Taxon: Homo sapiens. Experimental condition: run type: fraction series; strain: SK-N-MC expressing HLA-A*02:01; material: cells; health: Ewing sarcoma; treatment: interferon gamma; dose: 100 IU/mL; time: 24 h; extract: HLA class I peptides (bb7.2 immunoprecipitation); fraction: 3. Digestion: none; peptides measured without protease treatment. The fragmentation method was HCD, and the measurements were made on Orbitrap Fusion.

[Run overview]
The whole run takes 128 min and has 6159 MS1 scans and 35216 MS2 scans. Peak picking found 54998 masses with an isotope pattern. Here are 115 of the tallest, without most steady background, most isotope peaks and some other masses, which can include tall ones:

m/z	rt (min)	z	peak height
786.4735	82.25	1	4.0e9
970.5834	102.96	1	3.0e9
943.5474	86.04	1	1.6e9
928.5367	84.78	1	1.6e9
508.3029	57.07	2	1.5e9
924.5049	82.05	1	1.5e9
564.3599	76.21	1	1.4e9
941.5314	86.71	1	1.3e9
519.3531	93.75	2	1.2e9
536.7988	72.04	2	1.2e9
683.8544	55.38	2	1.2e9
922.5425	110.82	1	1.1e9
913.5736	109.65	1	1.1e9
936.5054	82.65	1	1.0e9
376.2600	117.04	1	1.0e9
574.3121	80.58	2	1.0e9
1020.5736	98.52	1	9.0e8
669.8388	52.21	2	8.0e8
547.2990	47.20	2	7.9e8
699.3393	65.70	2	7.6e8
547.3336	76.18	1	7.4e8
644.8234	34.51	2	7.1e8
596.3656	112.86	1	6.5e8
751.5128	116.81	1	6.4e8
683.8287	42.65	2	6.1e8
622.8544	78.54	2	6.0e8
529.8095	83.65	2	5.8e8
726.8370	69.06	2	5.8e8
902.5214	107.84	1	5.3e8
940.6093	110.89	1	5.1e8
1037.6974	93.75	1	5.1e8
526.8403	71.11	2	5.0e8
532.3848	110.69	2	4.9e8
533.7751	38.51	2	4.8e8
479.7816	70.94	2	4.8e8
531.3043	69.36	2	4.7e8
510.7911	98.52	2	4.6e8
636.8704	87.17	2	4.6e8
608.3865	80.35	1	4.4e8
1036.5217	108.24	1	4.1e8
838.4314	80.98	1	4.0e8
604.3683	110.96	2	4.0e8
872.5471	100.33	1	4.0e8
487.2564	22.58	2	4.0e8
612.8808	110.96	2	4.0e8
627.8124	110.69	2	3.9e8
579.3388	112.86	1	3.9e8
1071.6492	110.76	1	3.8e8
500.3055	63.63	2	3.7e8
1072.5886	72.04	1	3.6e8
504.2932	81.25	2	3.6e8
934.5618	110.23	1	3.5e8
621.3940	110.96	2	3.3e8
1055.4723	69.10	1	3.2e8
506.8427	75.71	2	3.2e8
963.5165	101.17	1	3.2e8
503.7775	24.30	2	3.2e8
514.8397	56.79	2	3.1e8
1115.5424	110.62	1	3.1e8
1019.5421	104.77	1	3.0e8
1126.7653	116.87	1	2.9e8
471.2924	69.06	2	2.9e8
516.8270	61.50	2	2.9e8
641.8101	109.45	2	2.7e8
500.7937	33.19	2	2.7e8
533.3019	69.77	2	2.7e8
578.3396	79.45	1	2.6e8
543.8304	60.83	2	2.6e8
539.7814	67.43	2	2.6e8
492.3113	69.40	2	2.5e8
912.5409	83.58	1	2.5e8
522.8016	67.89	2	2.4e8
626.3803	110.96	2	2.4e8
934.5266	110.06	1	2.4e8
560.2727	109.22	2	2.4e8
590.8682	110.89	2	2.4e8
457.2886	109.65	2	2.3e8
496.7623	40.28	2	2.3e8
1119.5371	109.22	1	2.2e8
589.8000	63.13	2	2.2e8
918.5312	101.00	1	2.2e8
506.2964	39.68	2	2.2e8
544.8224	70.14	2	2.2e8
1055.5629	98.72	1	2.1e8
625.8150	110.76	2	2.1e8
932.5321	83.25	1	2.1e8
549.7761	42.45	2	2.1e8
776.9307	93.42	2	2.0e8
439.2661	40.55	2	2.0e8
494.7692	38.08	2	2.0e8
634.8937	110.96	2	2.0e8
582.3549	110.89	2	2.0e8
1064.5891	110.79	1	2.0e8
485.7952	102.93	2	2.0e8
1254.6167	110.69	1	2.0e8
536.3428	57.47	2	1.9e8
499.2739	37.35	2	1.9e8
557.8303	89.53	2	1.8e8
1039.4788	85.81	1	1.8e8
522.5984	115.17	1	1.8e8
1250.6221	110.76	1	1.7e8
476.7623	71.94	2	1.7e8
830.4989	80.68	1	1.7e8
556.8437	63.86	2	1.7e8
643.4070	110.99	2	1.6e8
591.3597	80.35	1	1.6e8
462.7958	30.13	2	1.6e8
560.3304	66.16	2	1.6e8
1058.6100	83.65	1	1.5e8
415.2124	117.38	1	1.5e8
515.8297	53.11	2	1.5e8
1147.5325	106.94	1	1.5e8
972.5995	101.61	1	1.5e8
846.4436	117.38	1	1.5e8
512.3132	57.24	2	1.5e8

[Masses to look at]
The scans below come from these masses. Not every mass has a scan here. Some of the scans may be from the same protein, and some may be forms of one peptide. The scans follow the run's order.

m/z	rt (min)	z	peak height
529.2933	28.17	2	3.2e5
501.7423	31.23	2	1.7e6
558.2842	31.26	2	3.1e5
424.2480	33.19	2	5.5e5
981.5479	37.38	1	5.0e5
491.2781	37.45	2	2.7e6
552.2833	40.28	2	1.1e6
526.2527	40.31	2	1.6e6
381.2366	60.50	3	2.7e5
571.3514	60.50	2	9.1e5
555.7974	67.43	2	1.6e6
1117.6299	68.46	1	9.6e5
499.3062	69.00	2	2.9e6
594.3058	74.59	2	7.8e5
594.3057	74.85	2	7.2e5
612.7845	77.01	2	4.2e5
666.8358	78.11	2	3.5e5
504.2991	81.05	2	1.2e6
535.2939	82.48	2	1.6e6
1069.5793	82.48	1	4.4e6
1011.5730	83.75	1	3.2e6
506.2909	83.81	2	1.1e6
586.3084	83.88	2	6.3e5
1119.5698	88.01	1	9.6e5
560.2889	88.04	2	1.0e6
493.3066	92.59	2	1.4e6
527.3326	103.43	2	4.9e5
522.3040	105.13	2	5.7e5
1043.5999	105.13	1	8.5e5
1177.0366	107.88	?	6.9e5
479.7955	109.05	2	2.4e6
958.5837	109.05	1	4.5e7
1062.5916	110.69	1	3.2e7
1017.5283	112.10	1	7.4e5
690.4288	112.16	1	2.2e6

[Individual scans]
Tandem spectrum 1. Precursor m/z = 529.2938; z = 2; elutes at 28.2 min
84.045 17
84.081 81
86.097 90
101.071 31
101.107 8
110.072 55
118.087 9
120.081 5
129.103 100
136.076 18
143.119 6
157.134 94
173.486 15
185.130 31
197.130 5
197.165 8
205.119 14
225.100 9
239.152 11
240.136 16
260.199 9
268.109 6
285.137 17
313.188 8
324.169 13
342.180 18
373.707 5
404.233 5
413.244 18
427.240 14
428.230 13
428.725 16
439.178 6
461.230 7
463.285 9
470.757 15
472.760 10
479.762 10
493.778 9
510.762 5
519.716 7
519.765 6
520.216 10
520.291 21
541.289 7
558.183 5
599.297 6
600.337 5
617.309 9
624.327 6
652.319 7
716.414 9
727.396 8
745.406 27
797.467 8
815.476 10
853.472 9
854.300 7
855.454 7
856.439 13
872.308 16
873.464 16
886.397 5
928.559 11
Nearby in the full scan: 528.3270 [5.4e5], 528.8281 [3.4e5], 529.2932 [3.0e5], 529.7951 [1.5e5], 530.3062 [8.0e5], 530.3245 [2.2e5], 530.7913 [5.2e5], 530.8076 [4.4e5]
Call: ALQKQFHSV (0.99)
Annotation: Imm-Q-NH3 at 84.05, Imm-K-NH3 at 84.08, Imm-L/I at 86.10, Imm-Q at 101.07, Imm-K at 101.11, Imm-H at 110.07, y1 at 118.09, Imm-F at 120.08, a2 at 157.13, b2 at 185.13, y2 at 205.12, HS internal at 225.10, FH internal at 285.14, b3 at 313.19, y3-H2O at 324.17, y3 at 342.18, KQF internal at 404.23, b7^2 at 427.24, y7-H2O^2 at 428.23, y7-NH3^2 at 428.73, b8^2 at 470.76, y8^2 at 493.78, precursor-H2O^2 at 520.29, KQFH internal at 541.29, y5-H2O at 599.30, y5 at 617.31, b6 at 716.41, y6-H2O at 727.40, y6 at 745.41, b7 at 853.47, y7-H2O at 855.45, y7-NH3 at 856.44, y7 at 873.46

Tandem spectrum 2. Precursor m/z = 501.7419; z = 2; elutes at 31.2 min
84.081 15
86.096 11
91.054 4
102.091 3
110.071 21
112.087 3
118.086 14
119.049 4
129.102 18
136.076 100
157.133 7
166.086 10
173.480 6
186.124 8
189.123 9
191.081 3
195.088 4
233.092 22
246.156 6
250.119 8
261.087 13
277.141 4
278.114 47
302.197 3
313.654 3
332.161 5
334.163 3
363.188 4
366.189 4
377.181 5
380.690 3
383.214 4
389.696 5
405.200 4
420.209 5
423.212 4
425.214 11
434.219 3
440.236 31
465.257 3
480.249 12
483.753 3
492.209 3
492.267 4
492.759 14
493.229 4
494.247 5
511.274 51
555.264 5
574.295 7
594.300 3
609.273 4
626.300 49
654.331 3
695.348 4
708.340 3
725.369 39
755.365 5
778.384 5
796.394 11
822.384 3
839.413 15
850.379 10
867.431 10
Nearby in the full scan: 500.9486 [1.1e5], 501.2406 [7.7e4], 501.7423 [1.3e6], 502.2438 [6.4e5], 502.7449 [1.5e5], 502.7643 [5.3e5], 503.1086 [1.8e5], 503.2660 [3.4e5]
Call: YNVDAGHRA (0.99)
Annotation: Imm-H at 110.07, Imm-R-NH3 at 112.09, Imm-Y at 136.08, GH internal at 195.09, y2 at 246.16, a2 at 250.12, b2-NH3 at 261.09, b2 at 278.11, y6^2 at 313.65, y7^2 at 363.19, y3-NH3 at 366.19, b3 at 377.18, y3 at 383.21, y8^2 at 420.21, y4-NH3 at 423.21, y4 at 440.24, b4 at 492.21, precursor-NH3^2 at 493.23, y5-NH3 at 494.25, y5 at 511.27, y6-NH3 at 609.27, y6 at 626.30, y7-NH3 at 708.34, y7 at 725.37, y8-NH3 at 822.38, y8 at 839.41

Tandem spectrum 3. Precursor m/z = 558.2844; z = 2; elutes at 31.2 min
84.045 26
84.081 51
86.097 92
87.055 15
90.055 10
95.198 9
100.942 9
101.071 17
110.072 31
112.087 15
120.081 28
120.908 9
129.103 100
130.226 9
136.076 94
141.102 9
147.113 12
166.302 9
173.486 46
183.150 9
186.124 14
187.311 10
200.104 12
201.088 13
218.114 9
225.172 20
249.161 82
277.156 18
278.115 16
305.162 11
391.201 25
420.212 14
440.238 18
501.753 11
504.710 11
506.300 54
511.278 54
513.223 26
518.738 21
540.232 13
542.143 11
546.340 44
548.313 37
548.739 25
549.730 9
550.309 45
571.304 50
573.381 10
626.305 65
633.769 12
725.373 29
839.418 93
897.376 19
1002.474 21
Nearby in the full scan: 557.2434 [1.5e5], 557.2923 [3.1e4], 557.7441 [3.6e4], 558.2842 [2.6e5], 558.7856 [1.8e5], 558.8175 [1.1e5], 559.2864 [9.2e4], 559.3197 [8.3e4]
Against scan 2, this peptide measures about 113.09 Da heavier. Shared peaks include scan 2's y4, y5, y6, y7, y8 and y8^2. Moved by the same mass: that scan's b2 to 391.20 (b3 here).
Call: LYNVDAGHRA (0.99)
Annotation: Imm-L/I at 86.10, Imm-N at 87.06, y1 at 90.06, Imm-H at 110.07, Imm-R-NH3 at 112.09, Imm-Y at 136.08, a2 at 249.16, b2 at 277.16, YN internal at 278.12, b3 at 391.20, y8^2 at 420.21, y4 at 440.24, y5 at 511.28, y6 at 626.31, y7 at 725.37, y8 at 839.42, y9 at 1002.47

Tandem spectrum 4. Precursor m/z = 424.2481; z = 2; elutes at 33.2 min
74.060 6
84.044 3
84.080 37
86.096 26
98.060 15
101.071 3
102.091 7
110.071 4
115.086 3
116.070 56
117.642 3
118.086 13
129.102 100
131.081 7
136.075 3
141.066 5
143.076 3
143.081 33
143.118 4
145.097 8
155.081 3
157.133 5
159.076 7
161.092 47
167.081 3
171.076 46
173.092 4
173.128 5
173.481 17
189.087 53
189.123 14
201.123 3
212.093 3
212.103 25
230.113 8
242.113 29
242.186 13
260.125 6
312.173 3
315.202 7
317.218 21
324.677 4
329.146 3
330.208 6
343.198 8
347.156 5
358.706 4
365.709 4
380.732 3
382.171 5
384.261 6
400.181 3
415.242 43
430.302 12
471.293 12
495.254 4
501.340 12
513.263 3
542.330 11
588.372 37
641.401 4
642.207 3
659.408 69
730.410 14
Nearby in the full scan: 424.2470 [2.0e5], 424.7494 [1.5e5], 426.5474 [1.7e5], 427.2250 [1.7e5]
Call: STASALKAV (0.99)
Annotation: Imm-T at 74.06, Imm-K-NH3 at 84.08, Imm-L/I at 86.10, y1 at 118.09, AS-CO internal at 131.08, AS-H2O internal at 141.07, TA-CO internal at 145.10, TA-H2O internal at 155.08, AS internal at 159.08, a2 at 161.09, b2-H2O at 171.08, TA internal at 173.09, b2 at 189.09, y2 at 189.12, ASA-H2O internal at 212.10, ASA internal at 230.11, b3-H2O at 242.11, LK internal at 242.19, b3 at 260.13, y3 at 317.22, b4-H2O at 329.15, y7^2 at 330.21, ASAL internal at 343.20, b4 at 347.16, b8^2 at 365.71, y8^2 at 380.73, ALKA internal at 384.26, b5-H2O at 400.18, precursor-H2O^2 at 415.24, y4 at 430.30, y5 at 501.34, b6-H2O at 513.26, y6 at 588.37, y7-H2O at 641.40, y7 at 659.41, b8 at 730.41

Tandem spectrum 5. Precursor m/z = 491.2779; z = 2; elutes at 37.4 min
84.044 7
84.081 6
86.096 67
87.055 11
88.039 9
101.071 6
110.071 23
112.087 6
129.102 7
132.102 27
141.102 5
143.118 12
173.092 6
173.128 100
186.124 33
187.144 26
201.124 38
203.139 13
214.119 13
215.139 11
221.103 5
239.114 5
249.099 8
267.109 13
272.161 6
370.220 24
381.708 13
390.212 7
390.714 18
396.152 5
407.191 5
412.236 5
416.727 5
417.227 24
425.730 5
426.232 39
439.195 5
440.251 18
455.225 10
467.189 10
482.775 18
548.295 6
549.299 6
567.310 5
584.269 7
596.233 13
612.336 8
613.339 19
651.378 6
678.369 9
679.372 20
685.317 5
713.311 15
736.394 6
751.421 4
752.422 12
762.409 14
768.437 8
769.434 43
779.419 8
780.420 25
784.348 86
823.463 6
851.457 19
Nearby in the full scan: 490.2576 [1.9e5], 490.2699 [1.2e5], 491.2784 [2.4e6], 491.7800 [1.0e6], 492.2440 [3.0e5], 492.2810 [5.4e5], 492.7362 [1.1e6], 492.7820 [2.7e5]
Call: NVRPPNTAL (0.99)
Annotation: Imm-L/I at 86.10, a1 at 87.06, Imm-R-NH3 at 112.09, y1 at 132.10, a2 at 186.12, y2 at 203.14, b2 at 214.12, b3 at 370.22, b7^2 at 390.21, b8-H2O^2 at 416.73, b8^2 at 425.73, y6 at 612.34, b6 at 678.37, a7 at 751.42, y7 at 768.44, b7 at 779.42

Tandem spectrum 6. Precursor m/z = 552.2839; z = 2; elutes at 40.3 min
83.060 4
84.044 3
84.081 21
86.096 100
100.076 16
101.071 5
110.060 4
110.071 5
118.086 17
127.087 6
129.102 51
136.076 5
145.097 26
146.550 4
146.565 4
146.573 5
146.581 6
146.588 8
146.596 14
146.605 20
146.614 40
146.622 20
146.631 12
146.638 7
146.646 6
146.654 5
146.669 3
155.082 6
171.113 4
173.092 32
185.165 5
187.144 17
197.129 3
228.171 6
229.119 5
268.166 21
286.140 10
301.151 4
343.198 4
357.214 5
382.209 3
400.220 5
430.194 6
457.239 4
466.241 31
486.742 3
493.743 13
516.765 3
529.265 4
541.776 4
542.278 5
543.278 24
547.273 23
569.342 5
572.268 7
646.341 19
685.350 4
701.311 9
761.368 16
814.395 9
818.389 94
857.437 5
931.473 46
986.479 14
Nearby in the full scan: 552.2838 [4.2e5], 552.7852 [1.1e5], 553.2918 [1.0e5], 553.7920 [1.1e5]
Call: ATIGDVKGDEV (0.99)
Annotation: Imm-E-H2O at 84.04, Imm-K-NH3 at 84.08, Imm-L/I at 86.10, y1-H2O at 100.08, y1 at 118.09, a2 at 145.10, b2-H2O at 155.08, IG internal at 171.11, b2 at 173.09, VK internal at 228.17, y2-H2O at 229.12, b3-H2O at 268.17, IGD internal at 286.14, KGD internal at 301.15, b4 at 343.20, GDVK internal at 400.22, KGDE internal at 430.19, y9-H2O^2 at 457.24, y9^2 at 466.24, b10^2 at 493.74, y10^2 at 516.77, y5-H2O at 529.27, precursor-H2O^2 at 543.28, y5 at 547.27, y6 at 646.34, y7 at 761.37, y8 at 818.39, b9 at 857.44, y9 at 931.47, b10 at 986.48

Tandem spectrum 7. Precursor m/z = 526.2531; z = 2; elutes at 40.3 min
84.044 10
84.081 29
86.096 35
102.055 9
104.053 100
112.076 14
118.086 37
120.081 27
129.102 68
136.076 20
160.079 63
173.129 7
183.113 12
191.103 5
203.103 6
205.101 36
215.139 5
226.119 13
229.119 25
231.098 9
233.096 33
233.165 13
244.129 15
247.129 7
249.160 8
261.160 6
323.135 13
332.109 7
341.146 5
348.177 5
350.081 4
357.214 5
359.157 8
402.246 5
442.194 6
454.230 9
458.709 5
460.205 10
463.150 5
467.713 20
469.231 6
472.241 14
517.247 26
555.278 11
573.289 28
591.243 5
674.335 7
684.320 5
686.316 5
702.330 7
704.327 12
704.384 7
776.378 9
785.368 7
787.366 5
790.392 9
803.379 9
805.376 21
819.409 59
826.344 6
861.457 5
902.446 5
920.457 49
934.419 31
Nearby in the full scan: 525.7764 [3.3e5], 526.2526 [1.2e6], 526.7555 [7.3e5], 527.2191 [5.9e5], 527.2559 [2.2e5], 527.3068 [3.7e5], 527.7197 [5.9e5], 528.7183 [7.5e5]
Call: MTDDKITEV (0.99)
Annotation: Imm-E-H2O at 84.04, Imm-K-NH3 at 84.08, Imm-L/I at 86.10, Imm-E at 102.06, Imm-M at 104.05, y1 at 118.09, TE-CO internal at 203.10, a2 at 205.10, IT internal at 215.14, y2-H2O at 229.12, TE internal at 231.10, b2 at 233.10, DK internal at 244.13, y2 at 247.13, TDD internal at 332.11, y3 at 348.18, DKI internal at 357.21, DDK internal at 359.16, b8-H2O^2 at 458.71, TDDK internal at 460.21, b4 at 463.15, b8^2 at 467.71, DDKI internal at 472.24, precursor-H2O^2 at 517.25, b5 at 591.24, b6-H2O at 686.32, b6 at 704.33, y6 at 704.38, b7-H2O at 787.37, b7 at 805.38, y7 at 819.41, y8-H2O at 902.45, y8 at 920.46, b8 at 934.42

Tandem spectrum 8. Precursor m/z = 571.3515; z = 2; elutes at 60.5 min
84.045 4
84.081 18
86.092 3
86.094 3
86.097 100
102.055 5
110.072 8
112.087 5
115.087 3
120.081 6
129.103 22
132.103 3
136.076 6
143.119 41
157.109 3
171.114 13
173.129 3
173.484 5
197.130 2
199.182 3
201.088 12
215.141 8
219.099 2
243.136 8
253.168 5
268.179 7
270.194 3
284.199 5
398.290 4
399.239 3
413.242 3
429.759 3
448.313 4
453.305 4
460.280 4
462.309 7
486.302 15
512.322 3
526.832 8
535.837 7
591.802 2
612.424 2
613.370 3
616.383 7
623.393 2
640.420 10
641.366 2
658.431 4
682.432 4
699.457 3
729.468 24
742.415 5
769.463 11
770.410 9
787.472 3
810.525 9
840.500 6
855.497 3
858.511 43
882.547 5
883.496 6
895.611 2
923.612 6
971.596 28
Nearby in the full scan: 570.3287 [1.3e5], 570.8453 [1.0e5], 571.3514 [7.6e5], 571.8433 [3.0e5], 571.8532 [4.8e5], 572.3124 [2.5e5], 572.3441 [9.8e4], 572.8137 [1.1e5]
Call: GLIELRKLEA (0.99)
Annotation: Imm-E-H2O at 84.05, Imm-K-NH3 at 84.08, Imm-L/I at 86.10, Imm-E at 102.06, Imm-R-NH3 at 112.09, a2 at 143.12, b2 at 171.11, y2-H2O at 201.09, IE-CO internal at 215.14, y2 at 219.10, IE internal at 243.14, LR internal at 270.19, b3 at 284.20, LRK internal at 398.29, ELR internal at 399.24, b4 at 413.24, y7^2 at 429.76, b8-H2O^2 at 453.31, y4 at 460.28, b8^2 at 462.31, y8^2 at 486.30, IELR internal at 512.32, b9^2 at 526.83, y5 at 616.38, b6 at 682.43, y6 at 729.47, b7 at 810.53, y7-H2O at 840.50, y7 at 858.51, a8 at 895.61, b8 at 923.61, y8 at 971.60

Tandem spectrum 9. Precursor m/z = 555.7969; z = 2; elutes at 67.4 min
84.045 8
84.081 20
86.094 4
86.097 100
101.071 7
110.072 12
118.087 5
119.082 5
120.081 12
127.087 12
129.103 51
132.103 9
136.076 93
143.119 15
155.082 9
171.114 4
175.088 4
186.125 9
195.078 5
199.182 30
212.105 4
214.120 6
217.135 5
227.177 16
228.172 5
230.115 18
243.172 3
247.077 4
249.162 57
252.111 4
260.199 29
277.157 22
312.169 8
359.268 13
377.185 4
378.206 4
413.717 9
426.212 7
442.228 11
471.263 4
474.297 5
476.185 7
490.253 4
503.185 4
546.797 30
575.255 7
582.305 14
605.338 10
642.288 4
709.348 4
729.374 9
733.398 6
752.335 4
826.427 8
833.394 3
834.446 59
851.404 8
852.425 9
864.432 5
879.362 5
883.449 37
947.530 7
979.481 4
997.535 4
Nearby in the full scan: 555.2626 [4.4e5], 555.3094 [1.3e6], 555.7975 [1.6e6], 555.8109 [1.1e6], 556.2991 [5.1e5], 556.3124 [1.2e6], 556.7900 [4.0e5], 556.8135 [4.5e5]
Call: YLTQMDVKL (0.99)
Annotation: Imm-Q-NH3 at 84.05, Imm-K-NH3 at 84.08, Imm-L/I at 86.10, Imm-Q at 101.07, y1 at 132.10, Imm-Y at 136.08, TQ-H2O internal at 212.11, VK internal at 228.17, TQ internal at 230.12, y2-NH3 at 243.17, MD internal at 247.08, a2 at 249.16, y2 at 260.20, b2 at 277.16, y3 at 359.27, b3 at 378.21, y4 at 474.30, TQMD internal at 476.19, b8^2 at 490.25, precursor-H2O^2 at 546.80, y5 at 605.34, y6 at 733.40, b6 at 752.34, b7-H2O at 833.39, y7 at 834.45, b7 at 851.40, y8 at 947.53
Probably mixed in: ILGPFGVNHGV (2+, m/z 555.31): y1 at 118.09, b2 at 227.18, y3 at 312.17, y4 at 426.21, y6 at 582.31, y7 at 729.37, y8 at 826.43, y9 at 883.45

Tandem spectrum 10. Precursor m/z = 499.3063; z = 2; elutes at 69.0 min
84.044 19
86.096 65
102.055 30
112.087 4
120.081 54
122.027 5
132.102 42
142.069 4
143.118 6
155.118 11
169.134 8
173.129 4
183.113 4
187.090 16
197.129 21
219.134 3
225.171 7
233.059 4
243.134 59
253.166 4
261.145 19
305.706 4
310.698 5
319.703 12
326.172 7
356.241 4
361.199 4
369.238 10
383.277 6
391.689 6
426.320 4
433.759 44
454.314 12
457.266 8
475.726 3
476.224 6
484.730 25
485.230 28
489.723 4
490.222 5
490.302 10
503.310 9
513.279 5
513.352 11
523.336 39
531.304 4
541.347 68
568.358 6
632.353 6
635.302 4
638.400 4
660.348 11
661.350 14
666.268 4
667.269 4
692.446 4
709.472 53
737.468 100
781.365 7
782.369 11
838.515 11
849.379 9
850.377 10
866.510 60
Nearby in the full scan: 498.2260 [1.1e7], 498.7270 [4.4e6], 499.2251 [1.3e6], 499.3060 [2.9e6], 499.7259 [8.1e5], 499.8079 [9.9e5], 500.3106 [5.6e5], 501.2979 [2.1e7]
Call: RILASPVEL (0.99)
Annotation: Imm-E-H2O at 84.04, Imm-L/I at 86.10, Imm-E at 102.06, Imm-R-NH3 at 112.09, y1 at 132.10, PV-CO internal at 169.13, PV internal at 197.13, y2-H2O at 243.13, b2-NH3 at 253.17, y2 at 261.15, b6-H2O^2 at 310.70, b6^2 at 319.70, PVE internal at 326.17, b7^2 at 369.24, b3 at 383.28, a4 at 426.32, b8^2 at 433.76, b4 at 454.31, y4 at 457.27, precursor-H2O^2 at 490.30, a5 at 513.35, b5-H2O at 523.34, b5 at 541.35, b6 at 638.40, a7 at 709.47, b7 at 737.47, a8 at 838.52, b8 at 866.51

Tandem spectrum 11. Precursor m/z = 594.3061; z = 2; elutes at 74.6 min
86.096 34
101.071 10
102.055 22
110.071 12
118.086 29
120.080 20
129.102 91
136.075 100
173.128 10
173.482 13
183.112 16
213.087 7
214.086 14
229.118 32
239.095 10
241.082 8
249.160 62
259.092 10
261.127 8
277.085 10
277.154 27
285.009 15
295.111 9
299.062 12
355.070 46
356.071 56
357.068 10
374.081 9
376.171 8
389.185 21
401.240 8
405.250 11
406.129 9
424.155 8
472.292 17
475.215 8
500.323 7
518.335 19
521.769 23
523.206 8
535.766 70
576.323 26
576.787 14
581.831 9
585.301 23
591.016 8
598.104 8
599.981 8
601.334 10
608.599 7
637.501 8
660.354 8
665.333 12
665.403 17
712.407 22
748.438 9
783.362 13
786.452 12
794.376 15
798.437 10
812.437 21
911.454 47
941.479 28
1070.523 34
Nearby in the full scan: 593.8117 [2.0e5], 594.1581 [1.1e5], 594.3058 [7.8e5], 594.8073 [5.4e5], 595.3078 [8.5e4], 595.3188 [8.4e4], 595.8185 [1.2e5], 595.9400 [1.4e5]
Call: YLKIFM[+15.9949]EEV (0.99)
Annotation: Imm-L/I at 86.10, Imm-E at 102.06, y1 at 118.09, Imm-F at 120.08, Imm-Y at 136.08, y2-H2O at 229.12, EE-H2O internal at 241.08, a2 at 249.16, EE internal at 259.09, M[+15.9949]E internal at 277.09, b2 at 277.15, FM[+15.9949] internal at 295.11, y3 at 376.17, b3 at 405.25, M[+15.9949]EE internal at 406.13, FM[+15.9949]E internal at 424.16, b4-H2O at 500.32, b4 at 518.34, y4 at 523.21, b8^2 at 535.77, precursor-H2O^2 at 585.30, b5 at 665.40, b6-CH4SO at 748.44, y6 at 783.36, b6 at 812.44, y7 at 911.45, b7 at 941.48, b8 at 1070.52
Probably mixed in: M[+15.9949]LQPLLDNQV (2+, m/z 593.81): b2 at 261.13, b3 at 389.19, y4 at 475.22, b6 at 712.41, y7 at 798.44

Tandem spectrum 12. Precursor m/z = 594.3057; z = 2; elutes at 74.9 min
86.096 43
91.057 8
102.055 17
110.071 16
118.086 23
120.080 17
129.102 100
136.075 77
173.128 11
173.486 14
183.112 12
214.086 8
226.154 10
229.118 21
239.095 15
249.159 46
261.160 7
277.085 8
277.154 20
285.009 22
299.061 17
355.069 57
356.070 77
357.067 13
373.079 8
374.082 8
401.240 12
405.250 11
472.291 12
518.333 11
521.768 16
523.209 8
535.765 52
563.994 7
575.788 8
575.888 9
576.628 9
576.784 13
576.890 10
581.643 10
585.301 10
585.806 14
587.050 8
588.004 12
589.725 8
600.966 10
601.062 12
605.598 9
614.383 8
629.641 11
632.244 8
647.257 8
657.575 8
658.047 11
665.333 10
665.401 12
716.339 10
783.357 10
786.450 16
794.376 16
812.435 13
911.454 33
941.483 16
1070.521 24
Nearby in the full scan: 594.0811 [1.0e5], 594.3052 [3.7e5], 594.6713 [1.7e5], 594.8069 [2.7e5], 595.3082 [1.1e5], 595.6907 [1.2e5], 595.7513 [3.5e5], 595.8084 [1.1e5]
The same precursor as scan 11 and at about the same time. Recurring here: that scan's b6, b7, b8, b8^2, y1, y4, y6 and y7.
Call: YLKIFM[+15.9949]EEV (0.99)
Annotation: Imm-L/I at 86.10, Imm-E at 102.06, y1 at 118.09, Imm-F at 120.08, Imm-Y at 136.08, y2-H2O at 229.12, a2 at 249.16, b2 at 277.15, b3 at 405.25, b4 at 518.33, y4 at 523.21, b8^2 at 535.77, precursor-H2O^2 at 585.30, precursor-H2O^2 M+1 at 585.81, b5 at 665.40, y6 at 783.36, b6 at 812.44, y7 at 911.45, b7 at 941.48, b8 at 1070.52

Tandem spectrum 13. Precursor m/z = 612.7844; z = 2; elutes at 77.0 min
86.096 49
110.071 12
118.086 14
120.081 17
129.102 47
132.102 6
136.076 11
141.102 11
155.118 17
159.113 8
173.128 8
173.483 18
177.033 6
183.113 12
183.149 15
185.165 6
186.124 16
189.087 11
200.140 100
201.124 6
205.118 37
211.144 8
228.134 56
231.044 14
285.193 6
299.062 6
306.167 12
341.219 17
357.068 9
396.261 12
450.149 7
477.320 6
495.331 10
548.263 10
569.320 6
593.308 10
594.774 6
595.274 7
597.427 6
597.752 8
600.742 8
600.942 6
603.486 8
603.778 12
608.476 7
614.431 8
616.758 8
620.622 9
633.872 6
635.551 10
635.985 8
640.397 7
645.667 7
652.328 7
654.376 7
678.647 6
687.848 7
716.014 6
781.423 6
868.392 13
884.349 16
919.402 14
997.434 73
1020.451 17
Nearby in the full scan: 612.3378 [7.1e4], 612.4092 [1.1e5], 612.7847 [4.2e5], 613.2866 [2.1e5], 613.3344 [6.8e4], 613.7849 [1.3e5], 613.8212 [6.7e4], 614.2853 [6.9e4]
Call: unknown

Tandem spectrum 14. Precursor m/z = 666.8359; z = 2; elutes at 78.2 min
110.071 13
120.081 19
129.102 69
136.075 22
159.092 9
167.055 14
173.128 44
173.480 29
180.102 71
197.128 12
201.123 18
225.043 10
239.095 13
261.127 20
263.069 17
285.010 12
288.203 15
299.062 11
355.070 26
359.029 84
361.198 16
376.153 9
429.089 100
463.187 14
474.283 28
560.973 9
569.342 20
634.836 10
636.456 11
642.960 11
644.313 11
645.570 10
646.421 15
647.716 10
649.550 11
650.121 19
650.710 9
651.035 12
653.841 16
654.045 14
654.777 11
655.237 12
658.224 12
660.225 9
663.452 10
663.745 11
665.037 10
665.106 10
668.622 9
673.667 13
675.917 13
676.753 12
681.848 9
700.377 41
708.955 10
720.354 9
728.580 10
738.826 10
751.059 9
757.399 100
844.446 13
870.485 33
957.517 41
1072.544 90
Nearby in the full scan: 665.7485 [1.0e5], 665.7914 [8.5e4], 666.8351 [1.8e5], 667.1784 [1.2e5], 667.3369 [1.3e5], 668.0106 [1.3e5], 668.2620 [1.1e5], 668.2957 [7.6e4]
Call: LM[+15.9949]DSLGPEWRL (0.99)
Annotation: Imm-W at 159.09, b2-CH4SO at 197.13, b2 at 261.13, y2 at 288.20, b3 at 376.15, b4 at 463.19, y3 at 474.28, precursor-CH4SO^2 at 634.84, y5 at 700.38, y6 at 757.40, y7 at 870.49, y8 at 957.52, y9 at 1072.54

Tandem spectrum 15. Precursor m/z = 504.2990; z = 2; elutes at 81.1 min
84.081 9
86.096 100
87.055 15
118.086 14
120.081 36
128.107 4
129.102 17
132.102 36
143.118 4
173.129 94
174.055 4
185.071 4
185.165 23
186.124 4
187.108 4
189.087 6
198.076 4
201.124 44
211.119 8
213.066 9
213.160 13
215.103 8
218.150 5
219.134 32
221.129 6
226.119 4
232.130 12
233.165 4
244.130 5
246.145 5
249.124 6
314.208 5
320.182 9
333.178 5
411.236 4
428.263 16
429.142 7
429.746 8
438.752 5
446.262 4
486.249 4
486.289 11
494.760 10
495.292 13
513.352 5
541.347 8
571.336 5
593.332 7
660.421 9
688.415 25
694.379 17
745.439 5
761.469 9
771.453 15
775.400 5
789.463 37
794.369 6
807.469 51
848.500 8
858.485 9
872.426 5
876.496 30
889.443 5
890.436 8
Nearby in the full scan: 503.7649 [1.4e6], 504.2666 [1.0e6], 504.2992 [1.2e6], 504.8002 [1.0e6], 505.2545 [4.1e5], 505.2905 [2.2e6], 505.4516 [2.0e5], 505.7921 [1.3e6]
Call: SLARIFTSI (0.99)
Annotation: Imm-L/I at 86.10, Imm-F at 120.08, y1 at 132.10, a2 at 173.13, TS internal at 189.09, b2 at 201.12, y2 at 219.13, FT-CO internal at 221.13, FT internal at 249.12, y3 at 320.18, b4-NH3 at 411.24, b4 at 428.26, b8-H2O^2 at 429.75, b8^2 at 438.75, precursor-H2O^2 at 495.29, a5 at 513.35, b5 at 541.35, a6 at 660.42, b6 at 688.42, a7 at 761.47, b7-H2O at 771.45, b7 at 789.46, y7 at 807.47, a8 at 848.50, b8-H2O at 858.49, b8 at 876.50
Probably mixed in: SLLTFIDKA (2+, m/z 504.29): y2 at 218.15, b3 at 314.21, y3 at 333.18, y4 at 446.26, y5 at 593.33, y6 at 694.38

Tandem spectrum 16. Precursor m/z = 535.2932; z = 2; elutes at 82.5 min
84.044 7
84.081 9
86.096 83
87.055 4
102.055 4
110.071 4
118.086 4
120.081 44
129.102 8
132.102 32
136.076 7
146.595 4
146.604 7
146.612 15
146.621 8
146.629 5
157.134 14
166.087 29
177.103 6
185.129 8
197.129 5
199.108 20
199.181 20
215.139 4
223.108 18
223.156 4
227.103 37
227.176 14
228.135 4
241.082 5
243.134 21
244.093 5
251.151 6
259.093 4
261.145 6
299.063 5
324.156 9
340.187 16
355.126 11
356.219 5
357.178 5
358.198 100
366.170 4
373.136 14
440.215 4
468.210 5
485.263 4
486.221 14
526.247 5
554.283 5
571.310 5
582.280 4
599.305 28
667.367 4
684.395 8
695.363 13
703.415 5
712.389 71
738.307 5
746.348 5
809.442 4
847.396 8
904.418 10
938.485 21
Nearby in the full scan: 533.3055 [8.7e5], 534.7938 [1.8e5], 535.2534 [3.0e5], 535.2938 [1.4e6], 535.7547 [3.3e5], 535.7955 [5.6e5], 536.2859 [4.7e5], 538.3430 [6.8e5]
Call: IIEENIPEL (0.99)
Annotation: Imm-E-H2O at 84.04, Imm-L/I at 86.10, Imm-N at 87.06, Imm-E at 102.06, y1 at 132.10, PE-CO internal at 199.11, a2 at 199.18, PE internal at 227.10, b2 at 227.18, NI internal at 228.14, EE-H2O internal at 241.08, y2-H2O at 243.13, EN internal at 244.09, EE internal at 259.09, y2 at 261.15, y3-H2O at 340.19, EEN-H2O internal at 355.13, b3 at 356.22, ENI internal at 357.18, y3 at 358.20, EEN internal at 373.14, b4 at 485.26, IEEN internal at 486.22, a5 at 571.31, b5-NH3 at 582.28, b5 at 599.31, a6 at 684.40, b6-NH3 at 695.36, b6 at 712.39, b7 at 809.44, b8 at 938.49

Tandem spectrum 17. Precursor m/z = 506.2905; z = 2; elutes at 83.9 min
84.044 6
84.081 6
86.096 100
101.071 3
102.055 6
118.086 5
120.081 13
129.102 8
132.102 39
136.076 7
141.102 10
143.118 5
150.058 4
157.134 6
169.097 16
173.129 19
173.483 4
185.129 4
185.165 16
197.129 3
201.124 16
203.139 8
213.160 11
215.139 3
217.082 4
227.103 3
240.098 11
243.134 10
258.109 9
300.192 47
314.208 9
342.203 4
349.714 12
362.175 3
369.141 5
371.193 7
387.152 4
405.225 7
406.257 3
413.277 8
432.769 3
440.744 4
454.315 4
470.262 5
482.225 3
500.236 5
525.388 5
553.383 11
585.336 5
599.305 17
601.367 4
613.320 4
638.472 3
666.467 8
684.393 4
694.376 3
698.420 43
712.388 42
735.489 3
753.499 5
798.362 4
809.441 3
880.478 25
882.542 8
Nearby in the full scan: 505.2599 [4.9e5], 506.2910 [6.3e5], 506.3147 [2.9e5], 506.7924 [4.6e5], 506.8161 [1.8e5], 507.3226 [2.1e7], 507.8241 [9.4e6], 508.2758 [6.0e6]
Call: VLEQELPAL (0.99)
Annotation: Imm-E-H2O at 84.04, Imm-L/I at 86.10, Imm-Q at 101.07, Imm-E at 102.06, y1 at 132.10, PA-CO internal at 141.10, PA internal at 169.10, y2-H2O at 185.13, a2 at 185.17, y2 at 203.14, b2 at 213.16, LE-CO internal at 215.14, EQ-H2O internal at 240.10, LE internal at 243.13, EQ internal at 258.11, y3 at 300.19, a3 at 314.21, b3 at 342.20, EQE-H2O internal at 369.14, LEQ internal at 371.19, EQE internal at 387.15, y4 at 413.28, b4 at 470.26, LEQE internal at 500.24, b5 at 599.31, a6 at 684.39, b6-H2O at 694.38, b6 at 712.39, b7 at 809.44, b8 at 880.48

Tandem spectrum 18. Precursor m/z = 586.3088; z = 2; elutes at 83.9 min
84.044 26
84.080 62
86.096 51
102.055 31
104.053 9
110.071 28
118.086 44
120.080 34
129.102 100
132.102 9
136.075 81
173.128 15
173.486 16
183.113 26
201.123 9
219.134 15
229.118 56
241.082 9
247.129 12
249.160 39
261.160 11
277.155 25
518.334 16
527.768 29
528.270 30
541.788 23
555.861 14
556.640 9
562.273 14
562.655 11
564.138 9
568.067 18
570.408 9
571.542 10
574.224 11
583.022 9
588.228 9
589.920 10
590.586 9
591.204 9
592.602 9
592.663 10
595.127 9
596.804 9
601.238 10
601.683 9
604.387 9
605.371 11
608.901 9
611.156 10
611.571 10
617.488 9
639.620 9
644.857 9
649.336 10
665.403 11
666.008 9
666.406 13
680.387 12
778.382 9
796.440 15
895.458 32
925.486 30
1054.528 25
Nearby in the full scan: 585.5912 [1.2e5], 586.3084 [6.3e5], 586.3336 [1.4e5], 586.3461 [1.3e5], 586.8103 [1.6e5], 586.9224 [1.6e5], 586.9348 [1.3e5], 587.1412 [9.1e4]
Compared with scan 12, the neutral mass is about 15.99 Da lighter. Shared peaks include scan 12's b2, b4, b5 and y1. Shifted by that mass, divided by the ion's charge: that scan's b6 to 796.44, b7 to 925.49, b8 to 1054.53, b8^2 to 527.77, y7 to 895.46.
Call: YLKIFMEEV (0.99)
Annotation: Imm-E-H2O at 84.04, Imm-K-NH3 at 84.08, Imm-L/I at 86.10, Imm-E at 102.06, Imm-M at 104.05, y1 at 118.09, Imm-F at 120.08, Imm-Y at 136.08, y2-H2O at 229.12, y2 at 247.13, a2 at 249.16, IF internal at 261.16, b2 at 277.16, b4 at 518.33, b8^2 at 527.77, b8^2 M+1 at 528.27, b5 at 665.40, b6 at 796.44, y7 at 895.46, b7 at 925.49, b8 at 1054.53

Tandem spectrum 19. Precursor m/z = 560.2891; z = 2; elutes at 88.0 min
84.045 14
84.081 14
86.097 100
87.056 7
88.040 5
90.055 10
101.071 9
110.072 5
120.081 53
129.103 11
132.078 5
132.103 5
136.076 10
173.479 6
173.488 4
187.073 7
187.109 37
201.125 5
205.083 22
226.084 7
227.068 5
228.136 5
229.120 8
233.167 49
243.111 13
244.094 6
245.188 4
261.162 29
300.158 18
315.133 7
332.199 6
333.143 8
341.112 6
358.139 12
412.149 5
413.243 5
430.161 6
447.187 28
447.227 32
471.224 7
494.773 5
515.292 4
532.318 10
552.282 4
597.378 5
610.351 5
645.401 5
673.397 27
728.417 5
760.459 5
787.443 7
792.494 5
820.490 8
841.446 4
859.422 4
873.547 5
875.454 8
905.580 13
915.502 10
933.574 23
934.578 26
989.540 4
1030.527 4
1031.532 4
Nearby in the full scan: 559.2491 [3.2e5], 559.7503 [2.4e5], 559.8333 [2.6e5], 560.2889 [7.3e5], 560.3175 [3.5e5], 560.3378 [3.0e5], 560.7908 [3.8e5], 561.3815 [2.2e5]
Call: FIADILNQDA (0.99)
Annotation: Imm-Q-NH3 at 84.05, Imm-L/I at 86.10, Imm-N at 87.06, Imm-D at 88.04, y1 at 90.06, Imm-Q at 101.07, Imm-F at 120.08, y2-H2O at 187.07, DI-CO internal at 201.13, y2 at 205.08, LN internal at 228.14, DI internal at 229.12, a2 at 233.17, NQ internal at 243.11, QD internal at 244.09, b2 at 261.16, IAD internal at 300.16, y3-H2O at 315.13, b3 at 332.20, y3 at 333.14, NQD internal at 358.14, IADI internal at 413.24, y4-NH3 at 430.16, y4 at 447.19, b4 at 447.23, LNQD internal at 471.22, a6 at 645.40, b6 at 673.40, b7 at 787.44, y8 at 859.42, b8 at 915.50, b9 at 1030.53, b9 M+1 at 1031.53

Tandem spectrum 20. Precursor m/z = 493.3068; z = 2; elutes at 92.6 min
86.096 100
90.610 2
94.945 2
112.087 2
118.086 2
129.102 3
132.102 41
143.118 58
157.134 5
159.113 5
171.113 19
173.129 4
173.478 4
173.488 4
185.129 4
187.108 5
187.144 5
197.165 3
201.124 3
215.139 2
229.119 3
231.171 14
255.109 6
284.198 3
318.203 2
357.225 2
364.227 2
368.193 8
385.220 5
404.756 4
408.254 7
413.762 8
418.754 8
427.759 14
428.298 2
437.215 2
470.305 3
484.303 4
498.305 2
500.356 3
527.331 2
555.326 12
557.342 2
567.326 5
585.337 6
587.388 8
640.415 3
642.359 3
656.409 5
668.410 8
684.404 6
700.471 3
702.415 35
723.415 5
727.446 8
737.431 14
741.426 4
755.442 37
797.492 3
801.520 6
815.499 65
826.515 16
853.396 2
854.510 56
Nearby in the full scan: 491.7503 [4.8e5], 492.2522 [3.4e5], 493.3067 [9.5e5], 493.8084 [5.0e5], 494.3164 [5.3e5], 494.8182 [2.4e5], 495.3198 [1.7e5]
Call: GLLDRLSVL (0.99)
Annotation: Imm-L/I at 86.10, Imm-R-NH3 at 112.09, y1 at 132.10, a2 at 143.12, SV-CO internal at 159.11, b2 at 171.11, LS-CO internal at 173.13, SV internal at 187.11, LS internal at 201.12, LD internal at 229.12, y2 at 231.17, b3 at 284.20, y3 at 318.20, RLS internal at 357.23, LDR internal at 385.22, y7^2 at 408.25, b8-H2O^2 at 418.75, b8^2 at 427.76, precursor-H2O^2 at 484.30, LLDR internal at 498.31, a5 at 527.33, b5 at 555.33, y5 at 587.39, a6 at 640.42, b6 at 668.41, y6-H2O at 684.40, y6 at 702.42, a7 at 727.45, b7-H2O at 737.43, b7 at 755.44, y7-H2O at 797.49, y7 at 815.50, a8 at 826.52, b8 at 854.51

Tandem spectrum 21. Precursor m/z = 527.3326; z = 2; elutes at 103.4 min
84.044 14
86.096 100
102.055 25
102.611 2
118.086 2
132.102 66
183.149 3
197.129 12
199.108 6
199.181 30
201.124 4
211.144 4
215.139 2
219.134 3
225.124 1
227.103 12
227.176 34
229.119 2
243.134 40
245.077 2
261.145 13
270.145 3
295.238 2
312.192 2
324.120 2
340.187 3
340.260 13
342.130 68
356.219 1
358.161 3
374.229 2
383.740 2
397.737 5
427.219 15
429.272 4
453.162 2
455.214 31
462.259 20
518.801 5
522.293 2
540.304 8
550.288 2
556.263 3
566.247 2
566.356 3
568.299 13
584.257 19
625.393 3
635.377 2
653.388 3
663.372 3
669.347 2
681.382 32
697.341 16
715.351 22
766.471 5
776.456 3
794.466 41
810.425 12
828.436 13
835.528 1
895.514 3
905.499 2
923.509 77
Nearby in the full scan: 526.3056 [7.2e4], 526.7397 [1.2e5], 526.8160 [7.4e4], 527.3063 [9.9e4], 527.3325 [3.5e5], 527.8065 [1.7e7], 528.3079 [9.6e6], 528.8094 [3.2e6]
Call: LLLDVAPLSL (0.70) / none of these (0.30)
Annotation: Imm-L/I at 86.10, y1 at 132.10, a2 at 199.18, y2-H2O at 201.12, y2 at 219.13, b2 at 227.18, b3 at 340.26, y4 at 429.27, b6 at 625.39, b8 at 835.53
Probably mixed in: IILPEDIEL (2+, m/z 527.81): y2 at 261.15, y3 at 374.23, b5 at 566.36, b6 at 681.38, y6 at 715.35, b7 at 794.47, y7 at 828.44, b8 at 923.51

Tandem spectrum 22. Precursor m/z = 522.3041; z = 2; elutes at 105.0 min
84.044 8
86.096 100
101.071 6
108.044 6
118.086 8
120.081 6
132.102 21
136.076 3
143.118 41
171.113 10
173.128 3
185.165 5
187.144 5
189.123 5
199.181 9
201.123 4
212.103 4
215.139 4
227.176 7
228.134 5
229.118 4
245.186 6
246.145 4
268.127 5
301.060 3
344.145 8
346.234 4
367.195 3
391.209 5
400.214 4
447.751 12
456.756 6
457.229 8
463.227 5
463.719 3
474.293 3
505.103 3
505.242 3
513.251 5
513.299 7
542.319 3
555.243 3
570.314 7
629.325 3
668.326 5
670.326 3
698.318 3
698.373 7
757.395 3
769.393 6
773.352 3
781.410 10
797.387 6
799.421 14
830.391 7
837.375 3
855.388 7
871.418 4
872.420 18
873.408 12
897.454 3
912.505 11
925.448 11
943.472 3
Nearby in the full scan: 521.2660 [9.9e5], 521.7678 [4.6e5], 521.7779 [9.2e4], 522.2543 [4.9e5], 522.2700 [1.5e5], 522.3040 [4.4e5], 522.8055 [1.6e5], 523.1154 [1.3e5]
Call: IDDILQTLL (0.98)
Annotation: Imm-Q-NH3 at 84.04, Imm-L/I at 86.10, Imm-Q at 101.07, y1 at 132.10, TL-CO internal at 187.14, a2 at 201.12, TL internal at 215.14, y2-H2O at 227.18, b2 at 229.12, y2 at 245.19, b3 at 344.15, y3 at 346.23, b4 at 457.23, y4 at 474.29, precursor-H2O^2 at 513.30, a5 at 542.32, b5 at 570.31, b6 at 698.37, b7-H2O at 781.41, b7 at 799.42, b8 at 912.51

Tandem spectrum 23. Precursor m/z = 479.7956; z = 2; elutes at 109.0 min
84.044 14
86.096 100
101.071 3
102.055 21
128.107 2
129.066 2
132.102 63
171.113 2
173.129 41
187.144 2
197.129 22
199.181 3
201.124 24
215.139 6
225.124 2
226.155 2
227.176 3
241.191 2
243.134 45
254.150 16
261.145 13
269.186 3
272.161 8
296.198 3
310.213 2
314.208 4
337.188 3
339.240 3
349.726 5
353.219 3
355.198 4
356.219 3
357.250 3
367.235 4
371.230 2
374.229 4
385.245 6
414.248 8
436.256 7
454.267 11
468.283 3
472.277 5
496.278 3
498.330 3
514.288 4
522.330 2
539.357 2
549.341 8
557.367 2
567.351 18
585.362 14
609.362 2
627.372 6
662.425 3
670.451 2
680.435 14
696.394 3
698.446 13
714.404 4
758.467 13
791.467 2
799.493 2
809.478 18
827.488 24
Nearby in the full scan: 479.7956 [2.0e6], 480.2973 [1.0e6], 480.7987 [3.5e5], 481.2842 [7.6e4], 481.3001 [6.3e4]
Call: TVLATVLEL (0.99)
Annotation: Imm-E-H2O at 84.04, Imm-L/I at 86.10, Imm-E at 102.06, y1 at 132.10, a2 at 173.13, b2 at 201.12, y2-H2O at 243.13, ATV-H2O internal at 254.15, y2 at 261.15, ATV internal at 272.16, b3-H2O at 296.20, b3 at 314.21, y3-H2O at 356.22, a4 at 357.25, b4-H2O at 367.24, y3 at 374.23, b4 at 385.25, b5-H2O at 468.28, a6 at 557.37, b6-H2O at 567.35, b6 at 585.36, y6-H2O at 627.37, a7 at 670.45, b7-H2O at 680.44, b7 at 698.45, y7 at 758.47, a8 at 799.49, b8-H2O at 809.48, b8 at 827.49

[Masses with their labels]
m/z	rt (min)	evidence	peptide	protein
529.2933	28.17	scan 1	ALQKQFHSV	GRAMD1A
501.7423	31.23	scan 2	YNVDAGHRA	PHB1
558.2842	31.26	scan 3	LYNVDAGHRA	PHB1
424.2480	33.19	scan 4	STASALKAV	NXF1
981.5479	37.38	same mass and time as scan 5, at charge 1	NVRPPNTAL	GEN1
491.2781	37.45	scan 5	NVRPPNTAL	GEN1
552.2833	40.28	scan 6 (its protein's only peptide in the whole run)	ATIGDVKGDEV	SCML2 (rests on one peptide)
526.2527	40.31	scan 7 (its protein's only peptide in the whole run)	MTDDKITEV	MKI67 (rests on one peptide)
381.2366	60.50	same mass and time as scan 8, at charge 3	GLIELRKLEA	PHB1
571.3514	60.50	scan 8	GLIELRKLEA	PHB1
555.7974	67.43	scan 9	YLTQMDVKL	GEN1
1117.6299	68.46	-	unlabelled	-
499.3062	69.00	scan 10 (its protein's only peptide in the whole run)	RILASPVEL	UGGT1 (rests on one peptide)
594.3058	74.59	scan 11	YLKIFM[+15.9949]EEV	MAP3K6
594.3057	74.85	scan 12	YLKIFM[+15.9949]EEV	MAP3K6
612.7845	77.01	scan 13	unlabelled	-
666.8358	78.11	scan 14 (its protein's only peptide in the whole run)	LM[+15.9949]DSLGPEWRL	TOMM34 (rests on one peptide)
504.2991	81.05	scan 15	SLARIFTSI	MPDU1
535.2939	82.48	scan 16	IIEENIPEL	NXF1
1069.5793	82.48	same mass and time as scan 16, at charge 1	IIEENIPEL	NXF1
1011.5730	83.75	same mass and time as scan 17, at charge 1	VLEQELPAL	MAP3K6
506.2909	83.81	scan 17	VLEQELPAL	MAP3K6
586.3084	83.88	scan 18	YLKIFMEEV	MAP3K6
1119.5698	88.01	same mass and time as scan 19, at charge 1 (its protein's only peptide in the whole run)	FIADILNQDA	FNTA (rests on one peptide)
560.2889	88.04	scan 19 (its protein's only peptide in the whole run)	FIADILNQDA	FNTA (rests on one peptide)
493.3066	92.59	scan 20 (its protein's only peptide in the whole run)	GLLDRLSVL	ARL6 (rests on one peptide)
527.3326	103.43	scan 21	LLLDVAPLSL (uncertain)	-
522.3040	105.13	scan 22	IDDILQTLL	CYP51A1
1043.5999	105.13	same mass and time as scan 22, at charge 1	IDDILQTLL	CYP51A1
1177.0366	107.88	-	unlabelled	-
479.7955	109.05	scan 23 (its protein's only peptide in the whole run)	TVLATVLEL	HSD11B2 (rests on one peptide)
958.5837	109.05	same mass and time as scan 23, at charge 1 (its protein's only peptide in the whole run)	TVLATVLEL	HSD11B2 (rests on one peptide)
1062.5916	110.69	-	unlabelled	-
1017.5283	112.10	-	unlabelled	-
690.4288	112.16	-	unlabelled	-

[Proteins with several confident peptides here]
- Scans 2, 3 and 8: 3 peptides of Prohibitin 1 (PHB1, P35232). These scans cover residues 27-36 and 234-243 of its 272 residues.
- Scans 4 and 16: 2 peptides of Nuclear RNA export factor 1 (NXF1, Q9UBU9). These scans cover residues 167-175 and 259-267 of its 619 residues.
- Scans 5 and 9: 2 peptides of Flap endonuclease GEN homolog 1 (GEN1, Q17RS7). These scans cover residues 62-70 and 767-775 of its 908 residues.
- Scans 11, 12, 17 and 18: 2 peptides of Mitogen-activated protein kinase kinase kinase 6 (MAP3K6, O95382). These scans cover residues 717-725 and 1007-1015 of its 1288 residues.